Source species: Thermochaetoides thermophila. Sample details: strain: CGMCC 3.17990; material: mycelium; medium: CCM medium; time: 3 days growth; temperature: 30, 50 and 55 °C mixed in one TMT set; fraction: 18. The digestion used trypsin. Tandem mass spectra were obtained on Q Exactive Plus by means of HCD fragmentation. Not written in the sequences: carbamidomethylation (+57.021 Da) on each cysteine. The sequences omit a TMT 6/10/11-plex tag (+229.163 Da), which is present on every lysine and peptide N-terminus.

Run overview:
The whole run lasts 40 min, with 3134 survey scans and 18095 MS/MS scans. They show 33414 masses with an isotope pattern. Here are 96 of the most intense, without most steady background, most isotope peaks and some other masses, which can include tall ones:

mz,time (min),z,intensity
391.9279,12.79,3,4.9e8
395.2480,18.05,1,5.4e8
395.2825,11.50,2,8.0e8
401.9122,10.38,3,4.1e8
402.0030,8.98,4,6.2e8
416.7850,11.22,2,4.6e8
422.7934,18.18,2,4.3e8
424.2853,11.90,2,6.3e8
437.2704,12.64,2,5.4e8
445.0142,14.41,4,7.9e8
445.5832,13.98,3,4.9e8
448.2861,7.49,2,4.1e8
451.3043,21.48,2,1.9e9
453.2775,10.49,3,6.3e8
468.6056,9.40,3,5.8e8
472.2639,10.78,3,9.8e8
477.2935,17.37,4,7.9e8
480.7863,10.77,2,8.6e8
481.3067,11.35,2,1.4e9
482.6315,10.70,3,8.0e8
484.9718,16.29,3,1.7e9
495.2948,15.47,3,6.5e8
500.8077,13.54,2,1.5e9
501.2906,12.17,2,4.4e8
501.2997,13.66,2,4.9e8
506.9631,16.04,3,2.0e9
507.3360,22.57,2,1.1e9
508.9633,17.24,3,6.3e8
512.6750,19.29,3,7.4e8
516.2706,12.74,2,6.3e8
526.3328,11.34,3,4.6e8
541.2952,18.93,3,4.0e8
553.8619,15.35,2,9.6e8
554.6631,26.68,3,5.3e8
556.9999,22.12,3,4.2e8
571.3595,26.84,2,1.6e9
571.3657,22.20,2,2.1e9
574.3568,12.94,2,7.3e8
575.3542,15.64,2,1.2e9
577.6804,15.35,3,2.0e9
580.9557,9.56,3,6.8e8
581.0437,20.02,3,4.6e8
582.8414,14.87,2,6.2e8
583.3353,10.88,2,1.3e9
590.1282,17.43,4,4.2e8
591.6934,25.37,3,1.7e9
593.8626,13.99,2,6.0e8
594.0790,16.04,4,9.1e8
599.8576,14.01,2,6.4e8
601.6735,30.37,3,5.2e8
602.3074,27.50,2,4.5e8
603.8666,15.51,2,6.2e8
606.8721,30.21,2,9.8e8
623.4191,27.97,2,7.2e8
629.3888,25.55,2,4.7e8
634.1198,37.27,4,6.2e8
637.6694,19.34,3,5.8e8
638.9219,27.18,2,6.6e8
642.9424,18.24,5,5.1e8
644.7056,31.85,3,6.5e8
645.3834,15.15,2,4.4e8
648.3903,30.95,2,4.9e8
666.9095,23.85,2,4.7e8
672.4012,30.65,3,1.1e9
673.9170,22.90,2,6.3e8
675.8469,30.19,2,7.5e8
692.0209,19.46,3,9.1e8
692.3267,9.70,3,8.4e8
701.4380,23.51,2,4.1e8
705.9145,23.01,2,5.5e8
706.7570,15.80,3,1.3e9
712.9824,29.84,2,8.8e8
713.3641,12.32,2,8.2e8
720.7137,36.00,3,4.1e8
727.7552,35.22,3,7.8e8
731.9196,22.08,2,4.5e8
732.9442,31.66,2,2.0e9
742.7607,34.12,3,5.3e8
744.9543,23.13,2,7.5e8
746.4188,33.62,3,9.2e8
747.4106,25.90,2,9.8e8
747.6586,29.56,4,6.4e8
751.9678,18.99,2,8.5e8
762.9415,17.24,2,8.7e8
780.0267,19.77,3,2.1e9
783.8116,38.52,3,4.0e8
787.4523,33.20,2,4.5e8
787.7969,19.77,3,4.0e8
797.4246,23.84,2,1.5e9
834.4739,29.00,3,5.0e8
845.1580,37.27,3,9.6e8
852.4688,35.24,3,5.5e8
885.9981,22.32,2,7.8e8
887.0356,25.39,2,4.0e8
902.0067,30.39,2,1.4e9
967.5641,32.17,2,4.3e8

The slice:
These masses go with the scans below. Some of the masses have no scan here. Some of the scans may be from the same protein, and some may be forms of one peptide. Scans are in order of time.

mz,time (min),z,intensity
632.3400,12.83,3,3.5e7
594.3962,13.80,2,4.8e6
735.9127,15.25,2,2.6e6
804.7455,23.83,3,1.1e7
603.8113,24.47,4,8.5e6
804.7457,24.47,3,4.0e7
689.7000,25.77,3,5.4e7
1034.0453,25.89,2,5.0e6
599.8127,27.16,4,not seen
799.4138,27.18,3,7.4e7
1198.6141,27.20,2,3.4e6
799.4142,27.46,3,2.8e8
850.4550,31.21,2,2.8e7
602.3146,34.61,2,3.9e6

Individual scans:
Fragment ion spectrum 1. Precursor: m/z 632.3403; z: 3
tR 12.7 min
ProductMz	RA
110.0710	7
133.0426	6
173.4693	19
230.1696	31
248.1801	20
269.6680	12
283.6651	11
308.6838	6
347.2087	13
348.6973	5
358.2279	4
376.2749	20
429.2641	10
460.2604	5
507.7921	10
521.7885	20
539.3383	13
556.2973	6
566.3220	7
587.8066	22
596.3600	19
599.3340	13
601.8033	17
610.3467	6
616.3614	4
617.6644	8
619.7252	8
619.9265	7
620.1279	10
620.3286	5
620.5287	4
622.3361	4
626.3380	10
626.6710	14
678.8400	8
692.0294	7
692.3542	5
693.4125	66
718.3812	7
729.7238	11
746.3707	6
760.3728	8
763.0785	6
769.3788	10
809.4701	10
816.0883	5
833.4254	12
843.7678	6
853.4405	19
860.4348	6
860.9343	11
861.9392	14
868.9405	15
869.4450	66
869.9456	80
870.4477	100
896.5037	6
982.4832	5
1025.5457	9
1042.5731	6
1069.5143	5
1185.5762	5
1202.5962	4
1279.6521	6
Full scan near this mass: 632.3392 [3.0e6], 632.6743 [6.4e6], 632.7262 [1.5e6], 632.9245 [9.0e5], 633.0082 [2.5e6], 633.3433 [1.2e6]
What it could be:
- TERPLSECPGYK - very high, 99%
Source protein: Probable alpha/beta-glucosidase agdC (CTHT_0050770, G0SD45, Chaetomium thermophilum)
Assignments: 693.4125: y4 | 230.1696: tag ion | 376.2749: y1 | 521.7885: b7^2 | 596.3600: y3 | 853.4405: y5 | 601.8033: b8^2 | 626.6710: p-17^3 | 599.3340: b3-17 | 539.3383: y2 | 347.2087: y4^2 | 809.4701: b5-17 | 626.3380: p-18^3 | 1025.5457: b7-17 | 678.8400: b10^2 | 760.3728: b11^2 | 718.3812: y10^2 | 1279.6521: y9 | 308.6838: b3^2 | 133.0426: imm(C(cam)) | 896.5037: b6-17 | 1042.5731: b7 | 1069.5143: y7 | 348.6973: b4-17^2 | 460.2604: b2 | 1185.5762: b8-17 | 982.4832: y6 | 1202.5962: b8 | 616.3614: b3

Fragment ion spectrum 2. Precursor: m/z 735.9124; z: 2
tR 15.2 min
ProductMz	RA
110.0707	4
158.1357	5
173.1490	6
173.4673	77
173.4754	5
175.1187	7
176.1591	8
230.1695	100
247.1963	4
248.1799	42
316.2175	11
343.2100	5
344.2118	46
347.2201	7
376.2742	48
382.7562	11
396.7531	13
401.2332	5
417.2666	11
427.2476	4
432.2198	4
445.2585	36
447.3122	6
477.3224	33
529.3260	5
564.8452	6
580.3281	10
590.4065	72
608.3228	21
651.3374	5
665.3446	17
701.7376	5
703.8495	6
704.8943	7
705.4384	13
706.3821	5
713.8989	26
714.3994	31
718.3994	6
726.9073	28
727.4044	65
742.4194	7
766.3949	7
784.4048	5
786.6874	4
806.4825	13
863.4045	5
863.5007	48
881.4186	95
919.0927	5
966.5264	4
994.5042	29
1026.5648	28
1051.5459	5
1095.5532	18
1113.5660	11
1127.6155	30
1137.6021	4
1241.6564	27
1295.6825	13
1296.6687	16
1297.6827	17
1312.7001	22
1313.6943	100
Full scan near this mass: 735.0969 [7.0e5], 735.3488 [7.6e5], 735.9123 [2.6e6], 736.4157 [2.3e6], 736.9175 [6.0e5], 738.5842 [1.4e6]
What it could be:
- NTYGTDITK - very high, 99%
Source protein: Probable alpha/beta-glucosidase agdC (CTHT_0050770, G0SD45, Chaetomium thermophilum)
Assignments: 230.1695: tag ion | 881.4186: b6 | 590.4065: y3 | 727.4044: p-17^2 | 863.5007: y6 | 376.2742: y1 | 344.2118: b1 | 445.2585: b2 | 477.3224: y2 | 1127.6155: y8 | 994.5042: b7 | 726.9073: p-18^2 | 1026.5648: y7 | 608.3228: b3 | 1095.5532: b8 | 665.3446: b4 | 705.4384: y4 | 806.4825: y5 | 316.2175: a1 | 417.2666: a2 | 580.3281: a3 | 766.3949: b5 | 863.4045: b6-18 | 427.2476: b2-18

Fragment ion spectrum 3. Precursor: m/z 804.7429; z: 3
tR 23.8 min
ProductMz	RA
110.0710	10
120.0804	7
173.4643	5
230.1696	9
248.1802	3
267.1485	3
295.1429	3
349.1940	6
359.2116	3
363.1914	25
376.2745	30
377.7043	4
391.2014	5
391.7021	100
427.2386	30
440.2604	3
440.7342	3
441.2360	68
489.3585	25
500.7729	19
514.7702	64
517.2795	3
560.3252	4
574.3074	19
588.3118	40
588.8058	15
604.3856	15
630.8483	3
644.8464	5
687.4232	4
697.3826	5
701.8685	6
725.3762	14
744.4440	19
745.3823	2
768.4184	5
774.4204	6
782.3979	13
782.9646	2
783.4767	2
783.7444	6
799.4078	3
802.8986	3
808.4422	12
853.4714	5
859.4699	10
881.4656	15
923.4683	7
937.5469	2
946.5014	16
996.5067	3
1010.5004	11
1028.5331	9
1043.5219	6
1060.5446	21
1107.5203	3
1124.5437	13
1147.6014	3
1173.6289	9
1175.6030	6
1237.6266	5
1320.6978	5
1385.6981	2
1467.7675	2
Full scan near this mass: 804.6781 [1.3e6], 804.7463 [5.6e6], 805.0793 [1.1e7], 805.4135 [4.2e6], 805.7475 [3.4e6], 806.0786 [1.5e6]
What it could be:
- ETGAHGVFFLNSN[+0.9840]GM[+15.9949]DIK - very high, 99%
Source protein: Probable alpha/beta-glucosidase agdC (CTHT_0050770, G0SD45, Chaetomium thermophilum)
Assignments: 391.7021: b6^2 | 441.2360: b7^2 | 514.7702: b8^2 | 588.3118: b4 | 376.2745: y1 | 489.3585: y2 | 363.1914: b5^2 | 1060.5446: y8-64 | 744.4440: y5-64 | 946.5014: y7-64 | 881.4656: b7 | 604.3856: y3 | 725.3762: b5 | 782.3979: b6 | 1124.5437: y8 | 808.4422: y5 | 1010.5004: y7 | 859.4699: y6-64 | 110.0710: imm(H) | 1173.6289: y9-64 | 1028.5331: b8 | 230.1696: tag ion | 923.4683: y6 | 120.0804: imm(F) | 1175.6030: b9 | 701.8685: b11^2 | 644.8464: b10^2 | 853.4714: a7 | 1237.6266: y9 | 1320.6978: y10-64 | 697.3826: a5 | 560.3252: a4 | 687.4232: y4-64 | 295.1429: internal FF | 267.1485: internal FF-28 | 517.2795: b3 | 1107.5203: y8-17 | 802.8986: b13^2 | 359.2116: b1 | 1147.6014: a9 | 745.3823: b12^2 | 1385.6981: b11-17 | 1467.7675: y11-64

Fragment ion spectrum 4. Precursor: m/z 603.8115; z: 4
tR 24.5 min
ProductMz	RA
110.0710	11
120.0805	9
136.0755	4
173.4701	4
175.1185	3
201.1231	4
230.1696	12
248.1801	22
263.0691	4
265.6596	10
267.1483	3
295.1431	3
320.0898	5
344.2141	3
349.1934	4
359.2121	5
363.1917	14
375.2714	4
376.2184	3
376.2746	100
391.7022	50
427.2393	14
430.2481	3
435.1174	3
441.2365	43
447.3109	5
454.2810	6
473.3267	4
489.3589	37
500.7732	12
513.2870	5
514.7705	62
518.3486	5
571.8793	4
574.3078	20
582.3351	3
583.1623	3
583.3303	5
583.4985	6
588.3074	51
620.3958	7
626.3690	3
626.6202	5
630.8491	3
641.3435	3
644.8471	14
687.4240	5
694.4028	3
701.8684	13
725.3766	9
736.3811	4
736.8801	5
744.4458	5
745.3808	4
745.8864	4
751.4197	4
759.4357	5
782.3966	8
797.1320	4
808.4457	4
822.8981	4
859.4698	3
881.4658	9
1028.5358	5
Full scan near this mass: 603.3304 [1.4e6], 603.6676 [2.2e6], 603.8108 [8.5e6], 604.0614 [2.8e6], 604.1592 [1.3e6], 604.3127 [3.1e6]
The same neutral mass as scan 3, at another charge. Recurring here: that scan's b8, b8^2, b10^2, b11^2, b12^2, y1, y2 and y5.
What it could be:
- ETGAHGVFFLNSN[+0.9840]GM[+15.9949]DIK - high, 95%
Source protein: Probable alpha/beta-glucosidase agdC (CTHT_0050770, G0SD45, Chaetomium thermophilum)
Assignments: 376.2746: y1 | 514.7705: b8^2 | 391.7022: b6^2 | 441.2365: b7^2 | 489.3589: y2 | 363.1917: b5^2 | 644.8471: b10^2 | 701.8684: b11^2 | 230.1696: tag ion | 110.0710: imm(H) | 120.0805: imm(F) | 881.4658: b7 | 725.3766: b5 | 782.3966: b6 | 736.8801: b12-18^2 M+1 | 1028.5358: b8 | 359.2121: b1 | 687.4240: y4-64 | 744.4458: y5-64 | 320.0898: internal N[+0.9840]GM[+15.9949] | 745.8864: b12^2 M+1 | 751.4197: y4 | 808.4457: y5 | 745.3808: b12^2 | 736.3811: b12-18^2 | 822.8981: b14-17^2 | 263.0691: internal M[+15.9949]D | 295.1431: internal FF | 859.4698: y6-64 | 435.1174: internal N[+0.9840]GM[+15.9949]D | 267.1483: internal FF-28

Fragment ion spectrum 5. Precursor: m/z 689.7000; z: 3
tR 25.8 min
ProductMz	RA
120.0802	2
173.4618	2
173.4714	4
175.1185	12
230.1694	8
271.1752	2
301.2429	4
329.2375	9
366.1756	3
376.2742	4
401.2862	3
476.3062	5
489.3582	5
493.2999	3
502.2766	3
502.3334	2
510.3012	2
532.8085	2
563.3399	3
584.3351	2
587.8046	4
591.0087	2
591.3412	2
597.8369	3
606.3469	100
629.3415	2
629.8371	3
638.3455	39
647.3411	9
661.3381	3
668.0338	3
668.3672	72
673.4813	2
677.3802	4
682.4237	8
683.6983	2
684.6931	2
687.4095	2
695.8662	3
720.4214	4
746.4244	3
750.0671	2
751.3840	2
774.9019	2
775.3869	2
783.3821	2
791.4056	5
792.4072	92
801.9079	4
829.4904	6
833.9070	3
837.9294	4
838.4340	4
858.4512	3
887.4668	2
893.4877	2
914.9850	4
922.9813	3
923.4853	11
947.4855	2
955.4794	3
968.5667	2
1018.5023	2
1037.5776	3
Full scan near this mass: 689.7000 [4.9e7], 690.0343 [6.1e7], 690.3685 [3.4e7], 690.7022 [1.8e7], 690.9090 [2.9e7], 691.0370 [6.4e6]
What it could be:
- VFSNDPERFPM[+15.9949]TLLR - very high, 99%
Source protein: Probable alpha/beta-glucosidase agdC (CTHT_0050770, G0SD45, Chaetomium thermophilum)
Assignments: 606.3469: y10-64^2 | 792.4072: b5 | 668.3672: p-64^3 | 638.3455: y10^2 | 175.1185: y1 | 329.2375: b1 | 682.4237: y6-64 | 230.1694: tag ion | 829.4904: y7-64 | 476.3062: b2 | 677.3802: b4 | 301.2429: a1 | 587.8046: b8^2 | 401.2862: y3 | 833.9070: b12^2 | 629.8371: y10-17^2 | 695.8662: y11^2 | 563.3399: b3 | 746.4244: y6 | 661.3381: b9^2 | 775.3869: b5-17 | 271.1752: y2-17 | 783.3821: b11^2 | 893.4877: y7 | 629.3415: y10-18^2 | 502.3334: y4 | 1018.5023: b7 | 683.6983: p-18^3 | 120.0802: imm(F)

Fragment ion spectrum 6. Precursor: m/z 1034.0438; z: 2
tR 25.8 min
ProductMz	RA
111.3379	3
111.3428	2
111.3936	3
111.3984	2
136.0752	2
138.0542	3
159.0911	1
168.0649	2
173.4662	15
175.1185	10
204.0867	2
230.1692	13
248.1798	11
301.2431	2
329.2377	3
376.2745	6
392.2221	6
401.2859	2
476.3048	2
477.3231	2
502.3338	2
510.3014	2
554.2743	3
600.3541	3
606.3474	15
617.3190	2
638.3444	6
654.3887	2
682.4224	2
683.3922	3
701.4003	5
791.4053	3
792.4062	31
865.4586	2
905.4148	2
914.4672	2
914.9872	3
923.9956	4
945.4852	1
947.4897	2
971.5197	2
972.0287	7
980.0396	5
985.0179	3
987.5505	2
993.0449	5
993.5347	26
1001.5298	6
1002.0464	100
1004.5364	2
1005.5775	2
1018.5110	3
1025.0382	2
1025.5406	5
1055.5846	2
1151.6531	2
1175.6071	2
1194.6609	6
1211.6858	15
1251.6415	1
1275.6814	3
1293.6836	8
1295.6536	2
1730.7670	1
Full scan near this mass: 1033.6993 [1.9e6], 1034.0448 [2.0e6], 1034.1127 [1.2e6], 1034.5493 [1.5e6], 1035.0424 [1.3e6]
Same neutral mass as scan 5, in a different charge state and at about the same time. Shared peaks include scan 5's b1, b2, b5, y1, y3, y4 and y10^2.
What it could be:
- VFSNDPERFPM[+15.9949]TLLR - very high, 99%
Source protein: Probable alpha/beta-glucosidase agdC (CTHT_0050770, G0SD45, Chaetomium thermophilum)
Assignments: 1002.0464: p-64^2 | 792.4062: b5 | 1211.6858: y10-64 | 606.3474: y10-64^2 | 230.1692: tag ion | 175.1185: y1 | 638.3444: y10^2 | 1025.5406: p-17^2 | 329.2377: b1 | 1275.6814: y10 | 682.4224: y6-64 | 301.2431: a1 | 401.2859: y3 | 1025.0382: p-18^2 | 502.3338: y4 | 476.3048: b2

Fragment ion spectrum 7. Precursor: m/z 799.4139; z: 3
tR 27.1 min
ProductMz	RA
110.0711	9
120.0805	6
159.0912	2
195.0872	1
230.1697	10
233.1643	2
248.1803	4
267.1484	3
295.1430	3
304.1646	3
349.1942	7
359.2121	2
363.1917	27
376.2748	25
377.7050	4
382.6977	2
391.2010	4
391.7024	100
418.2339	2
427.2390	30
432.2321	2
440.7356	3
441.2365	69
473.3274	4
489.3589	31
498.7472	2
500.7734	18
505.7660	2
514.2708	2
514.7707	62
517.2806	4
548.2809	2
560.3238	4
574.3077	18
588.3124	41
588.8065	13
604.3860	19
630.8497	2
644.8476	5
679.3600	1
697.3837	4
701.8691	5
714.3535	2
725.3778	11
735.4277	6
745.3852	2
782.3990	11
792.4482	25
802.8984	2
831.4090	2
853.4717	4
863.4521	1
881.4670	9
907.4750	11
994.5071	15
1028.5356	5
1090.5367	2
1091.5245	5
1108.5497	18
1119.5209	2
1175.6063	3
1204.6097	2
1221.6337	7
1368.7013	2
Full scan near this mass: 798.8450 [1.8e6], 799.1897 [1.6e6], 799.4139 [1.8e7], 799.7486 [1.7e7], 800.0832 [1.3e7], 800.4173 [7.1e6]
Compared with scan 3, this peptide measures about 15.99 Da lighter. The peaks in common include that scan's b9, b10^2, b11^2, b12^2, b13^2, y1, y2 and y3. Moved by the same mass: scan 3's y5 to 792.4482, y6 to 907.4750, y7 to 994.5071, y8 to 1108.5497, y9 to 1221.6337.
What it could be:
- ETGAHGVFFLNSN[+0.9840]GMDIK - very high, 99%
Source protein: Probable alpha/beta-glucosidase agdC (CTHT_0050770, G0SD45, Chaetomium thermophilum)
Assignments: 391.7024: b6^2 | 441.2365: b7^2 | 514.7707: b8^2 | 588.3124: b4 | 489.3589: y2 | 363.1917: b5^2 | 376.2748: y1 | 792.4482: y5 | 604.3860: y3 | 1108.5497: y8 | 994.5071: y7 | 782.3990: b6 | 725.3778: b5 | 907.4750: y6 | 230.1697: tag ion | 110.0711: imm(H) | 881.4670: b7 | 1221.6337: y9 | 120.0805: imm(F) | 735.4277: y4 | 1028.5356: b8 | 1091.5245: y8-17 | 701.8691: b11^2 | 644.8476: b10^2 | 560.3238: a4 | 697.3837: a5 | 517.2806: b3 | 853.4717: a7 | 295.1430: internal FF | 267.1484: internal FF-28 | 304.1646: internal GVF | 1175.6063: b9 | 1368.7013: y10 | 802.8984: b13^2 | 359.2121: b1 | 1090.5367: y8-18 | 382.6977: b6-18^2 | 432.2321: b7-18^2 | 505.7660: b8-18^2 | 1204.6097: y9-17 | 745.3852: b12^2 | 831.4090: b14^2 | 863.4521: b7-18 | 195.0872: internal HG

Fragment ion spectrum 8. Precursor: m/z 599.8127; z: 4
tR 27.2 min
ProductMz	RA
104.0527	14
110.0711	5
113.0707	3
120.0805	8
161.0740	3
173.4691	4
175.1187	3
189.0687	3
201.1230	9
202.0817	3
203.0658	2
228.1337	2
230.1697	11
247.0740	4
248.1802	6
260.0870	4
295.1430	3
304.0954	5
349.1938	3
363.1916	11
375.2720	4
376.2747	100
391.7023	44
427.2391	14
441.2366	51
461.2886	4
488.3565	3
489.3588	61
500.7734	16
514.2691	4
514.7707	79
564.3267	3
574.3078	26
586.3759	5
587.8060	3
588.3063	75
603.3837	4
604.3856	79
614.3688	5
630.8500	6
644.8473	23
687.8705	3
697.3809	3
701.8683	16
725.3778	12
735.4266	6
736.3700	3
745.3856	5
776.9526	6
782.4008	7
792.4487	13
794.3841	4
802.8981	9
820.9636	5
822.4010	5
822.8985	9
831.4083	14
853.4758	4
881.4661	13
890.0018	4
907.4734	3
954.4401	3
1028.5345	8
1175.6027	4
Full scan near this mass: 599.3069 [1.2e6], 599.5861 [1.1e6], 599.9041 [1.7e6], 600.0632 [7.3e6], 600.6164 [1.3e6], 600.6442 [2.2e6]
Same neutral mass as scan 7, in a different charge state and at about the same time. The peaks in common include scan 7's b13^2, b14^2, y1, y2, y3, y4, y5 and y6.
What it could be:
- ETGAHGVFFLNSN[+0.9840]GMDIK - very high, 99%
Source protein: Probable alpha/beta-glucosidase agdC (CTHT_0050770, G0SD45, Chaetomium thermophilum)
Assignments: 376.2747: y1 | 514.7707: b8^2 | 604.3856: y3 | 588.3063: b9^2 | 489.3588: y2 | 441.2366: b7^2 | 391.7023: b6^2 | 644.8473: b10^2 | 701.8683: b11^2 | 104.0527: imm(M) | 831.4083: b14^2 | 881.4661: b7 | 792.4487: y5 | 725.3778: b5 | 363.1916: b5^2 | 230.1697: tag ion | 802.8981: b13^2 | 822.8985: b14-17^2 | 120.0805: imm(F) | 1028.5345: b8 | 782.4008: b6 | 735.4266: y4 | 586.3759: y3-18 | 304.0954: internal N[+0.9840]GM | 822.4010: b14-18^2 | 745.3856: b12^2 | 110.0711: imm(H) | 794.3841: b13-17^2 | 853.4758: a7 | 1175.6027: b9 | 260.0870: internal SN[+0.9840]G | 247.0740: internal MD | 161.0740: internal GM-28 | 954.4401: b16^2 | 697.3809: a5 | 907.4734: y6 | 202.0817: internal NS | 295.1430: internal FF | 189.0687: internal GM | 203.0658: internal SN[+0.9840] | 228.1337: internal LN

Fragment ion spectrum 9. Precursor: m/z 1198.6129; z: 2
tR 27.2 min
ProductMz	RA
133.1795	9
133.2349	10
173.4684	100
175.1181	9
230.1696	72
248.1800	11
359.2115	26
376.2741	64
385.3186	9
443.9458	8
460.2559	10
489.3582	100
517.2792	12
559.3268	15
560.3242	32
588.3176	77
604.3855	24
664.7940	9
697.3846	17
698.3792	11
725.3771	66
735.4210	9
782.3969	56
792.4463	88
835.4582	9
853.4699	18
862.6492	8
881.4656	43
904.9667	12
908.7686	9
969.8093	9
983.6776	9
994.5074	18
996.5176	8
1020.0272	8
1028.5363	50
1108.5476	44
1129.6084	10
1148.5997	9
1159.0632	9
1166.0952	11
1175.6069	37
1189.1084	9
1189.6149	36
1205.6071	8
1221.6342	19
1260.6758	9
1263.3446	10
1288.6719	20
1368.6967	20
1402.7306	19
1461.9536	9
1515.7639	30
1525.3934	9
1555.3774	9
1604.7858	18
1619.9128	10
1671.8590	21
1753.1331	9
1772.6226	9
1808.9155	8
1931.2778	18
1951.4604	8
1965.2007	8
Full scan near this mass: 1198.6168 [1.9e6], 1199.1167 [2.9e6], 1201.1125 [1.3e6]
The same neutral mass as scan 7, at another charge and at about the same time. The peaks in common include scan 7's y2, y3, y4, y5, y7, y8, y9 and y10.
What it could be:
- ETGAHGVFFLNSN[+0.9840]GMDIK - very high, 99%
Source protein: Probable alpha/beta-glucosidase agdC (CTHT_0050770, G0SD45, Chaetomium thermophilum)
Assignments: 489.3582: y2 | 792.4463: y5 | 588.3176: b4 | 230.1696: tag ion | 725.3771: b5 | 376.2741: y1 | 782.3969: b6 | 1028.5363: b8 | 1108.5476: y8 | 881.4656: b7 | 1175.6069: b9 | 1189.6149: p-18^2 | 560.3242: a4 | 1515.7639: y11 | 359.2115: b1 | 604.3855: y3 | 1671.8590: y13 | 1368.6967: y10 | 1288.6719: b10 | 1221.6342: y9 | 1402.7306: b11 | 853.4699: a7 | 1604.7858: b13 | 994.5074: y7 | 697.3846: a5 | 904.9667: y14^2 | 517.2792: b3 | 460.2559: b2 | 735.4210: y4 | 1808.9155: y14

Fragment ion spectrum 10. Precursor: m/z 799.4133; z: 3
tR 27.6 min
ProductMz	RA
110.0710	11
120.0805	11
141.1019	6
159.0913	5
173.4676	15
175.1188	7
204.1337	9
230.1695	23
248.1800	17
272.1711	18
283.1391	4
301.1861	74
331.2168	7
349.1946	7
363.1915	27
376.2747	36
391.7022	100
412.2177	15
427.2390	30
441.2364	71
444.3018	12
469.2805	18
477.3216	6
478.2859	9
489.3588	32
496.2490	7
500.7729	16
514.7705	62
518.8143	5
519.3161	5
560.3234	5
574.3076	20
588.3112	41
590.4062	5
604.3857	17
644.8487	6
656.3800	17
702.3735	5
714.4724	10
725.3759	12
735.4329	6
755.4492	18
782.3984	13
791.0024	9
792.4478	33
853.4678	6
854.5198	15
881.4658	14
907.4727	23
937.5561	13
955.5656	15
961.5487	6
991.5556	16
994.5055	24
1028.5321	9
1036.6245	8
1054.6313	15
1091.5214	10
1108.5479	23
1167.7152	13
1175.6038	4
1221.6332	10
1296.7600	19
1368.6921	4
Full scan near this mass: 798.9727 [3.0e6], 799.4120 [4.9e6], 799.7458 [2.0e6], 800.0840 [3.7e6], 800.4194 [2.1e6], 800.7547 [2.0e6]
Same precursor as scan 7. Recurring here: scan 7's y2, y3, y5, y6, y7, y8, y9 and y10.
What it could be:
- ETGAHGVFFLNSN[+0.9840]GMDIK - high, 95%
Source protein: Probable alpha/beta-glucosidase agdC (CTHT_0050770, G0SD45, Chaetomium thermophilum)
Assignments: 391.7022: b6^2 | 441.2364: b7^2 | 514.7705: b8^2 | 376.2747: y1 | 792.4478: y5 | 489.3588: y2 | 363.1915: b5^2 | 994.5055: y7 | 907.4727: y6 | 1108.5479: y8 | 230.1695: tag ion | 604.3857: y3 | 881.4658: b7 | 782.3984: b6 | 725.3759: b5 | 110.0710: imm(H) | 120.0805: imm(F) | 1221.6332: y9 | 1091.5214: y8-17 | 1028.5321: b8 | 331.2168: a1 | 644.8487: b10^2 | 853.4678: a7 | 1368.6921: y10 | 1175.6038: b9

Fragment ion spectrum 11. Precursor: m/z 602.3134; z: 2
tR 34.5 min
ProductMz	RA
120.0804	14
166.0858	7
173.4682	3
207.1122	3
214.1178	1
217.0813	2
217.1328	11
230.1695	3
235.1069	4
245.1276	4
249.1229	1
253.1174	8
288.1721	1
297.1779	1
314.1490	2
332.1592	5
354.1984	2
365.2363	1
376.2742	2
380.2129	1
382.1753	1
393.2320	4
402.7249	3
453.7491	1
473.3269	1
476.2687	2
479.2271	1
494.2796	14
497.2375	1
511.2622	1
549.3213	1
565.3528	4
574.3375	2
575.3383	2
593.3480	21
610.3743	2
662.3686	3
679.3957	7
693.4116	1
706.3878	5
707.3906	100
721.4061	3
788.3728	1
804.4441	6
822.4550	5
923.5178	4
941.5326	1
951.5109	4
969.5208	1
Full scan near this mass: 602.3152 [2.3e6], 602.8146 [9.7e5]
What it could be:
- YTVNPFSF - very high, 99%
Source protein: Probable alpha/beta-glucosidase agdC (CTHT_0050770, G0SD45, Chaetomium thermophilum)
Assignments: 707.3906: b4 | 593.3480: b3 | 494.2796: b2 | 120.0804: imm(F) | 217.1328: internal PF-28 | 253.1174: y2 | 166.0858: y1 | 679.3957: a4 | 804.4441: b5 | 332.1592: internal PFS | 951.5109: b6 | 245.1276: internal PF | 923.5178: a6 | 235.1069: y2-18 | 565.3528: a3 | 393.2320: b1 | 230.1695: tag ion | 575.3383: b3-18 | 314.1490: internal PFS-18 | 476.2687: b2-18 | 497.2375: y4 | 479.2271: y4-18 | 382.1753: y3-18 | 365.2363: a1 | 214.1178: internal VN

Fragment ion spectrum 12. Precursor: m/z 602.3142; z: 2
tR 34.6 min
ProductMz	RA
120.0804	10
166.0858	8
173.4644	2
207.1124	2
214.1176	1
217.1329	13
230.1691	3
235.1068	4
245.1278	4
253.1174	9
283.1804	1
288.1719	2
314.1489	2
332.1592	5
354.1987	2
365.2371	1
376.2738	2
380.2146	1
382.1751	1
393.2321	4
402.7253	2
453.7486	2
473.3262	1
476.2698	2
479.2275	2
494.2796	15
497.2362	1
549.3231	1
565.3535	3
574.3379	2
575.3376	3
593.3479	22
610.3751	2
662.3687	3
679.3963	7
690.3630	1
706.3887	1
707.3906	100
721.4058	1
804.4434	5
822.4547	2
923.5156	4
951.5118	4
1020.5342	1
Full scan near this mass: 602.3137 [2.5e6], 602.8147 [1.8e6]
Same precursor as scan 11 and at about the same time. Recurring here: scan 11's b2, b3, b4, b5, b6, y1, y2 and y4.
What it could be:
- YTVNPFSF - very high, 99%
Source protein: Probable alpha/beta-glucosidase agdC (CTHT_0050770, G0SD45, Chaetomium thermophilum)
Assignments: 707.3906: b4 | 593.3479: b3 | 494.2796: b2 | 217.1329: internal PF-28 | 120.0804: imm(F) | 253.1174: y2 | 166.0858: y1 | 679.3963: a4 | 804.4434: b5 | 332.1592: internal PFS | 245.1278: internal PF | 951.5118: b6 | 393.2321: b1 | 235.1068: y2-18 | 923.5156: a6 | 565.3535: a3 | 230.1691: tag ion | 575.3376: b3-18 | 476.2698: b2-18 | 314.1489: internal PFS-18 | 479.2275: y4-18 | 365.2371: a1 | 497.2362: y4 | 690.3630: b4-17 | 382.1751: y3-18 | 1020.5342: b7-18 | 214.1176: internal VN

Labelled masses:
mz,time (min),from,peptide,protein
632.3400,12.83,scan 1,TERPLSECPGYK,Probable alpha/beta-glucosidase agdC (G0SD45)
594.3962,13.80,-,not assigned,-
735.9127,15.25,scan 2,NTYGTDITK,Probable alpha/beta-glucosidase agdC (G0SD45)
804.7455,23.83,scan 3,ETGAHGVFFLNSN[+0.9840]GM[+15.9949]DIK,Probable alpha/beta-glucosidase agdC (G0SD45)
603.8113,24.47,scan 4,ETGAHGVFFLNSN[+0.9840]GM[+15.9949]DIK,Probable alpha/beta-glucosidase agdC (G0SD45)
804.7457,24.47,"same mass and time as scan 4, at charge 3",ETGAHGVFFLNSN[+0.9840]GM[+15.9949]DIK,Probable alpha/beta-glucosidase agdC (G0SD45)
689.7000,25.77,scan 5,VFSNDPERFPM[+15.9949]TLLR,Probable alpha/beta-glucosidase agdC (G0SD45)
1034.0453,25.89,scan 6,VFSNDPERFPM[+15.9949]TLLR,Probable alpha/beta-glucosidase agdC (G0SD45)
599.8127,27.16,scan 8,ETGAHGVFFLNSN[+0.9840]GMDIK,Probable alpha/beta-glucosidase agdC (G0SD45)
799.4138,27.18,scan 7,ETGAHGVFFLNSN[+0.9840]GMDIK,Probable alpha/beta-glucosidase agdC (G0SD45)
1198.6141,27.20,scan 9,ETGAHGVFFLNSN[+0.9840]GMDIK,Probable alpha/beta-glucosidase agdC (G0SD45)
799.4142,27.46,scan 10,ETGAHGVFFLNSN[+0.9840]GMDIK,Probable alpha/beta-glucosidase agdC (G0SD45)
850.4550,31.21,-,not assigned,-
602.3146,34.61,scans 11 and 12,YTVNPFSF,Probable alpha/beta-glucosidase agdC (G0SD45)

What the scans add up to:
- Scans 1, 2, 3, 4, 5, 6, 7, 8, 9, 10, 11 and 12: 5 peptides of Probable alpha/beta-glucosidase agdC (CTHT_0050770, G0SD45, Chaetomium thermophilum). These scans cover residues 33-44, 67-75, 126-133, 218-235 and 330-344 of its 926 residues.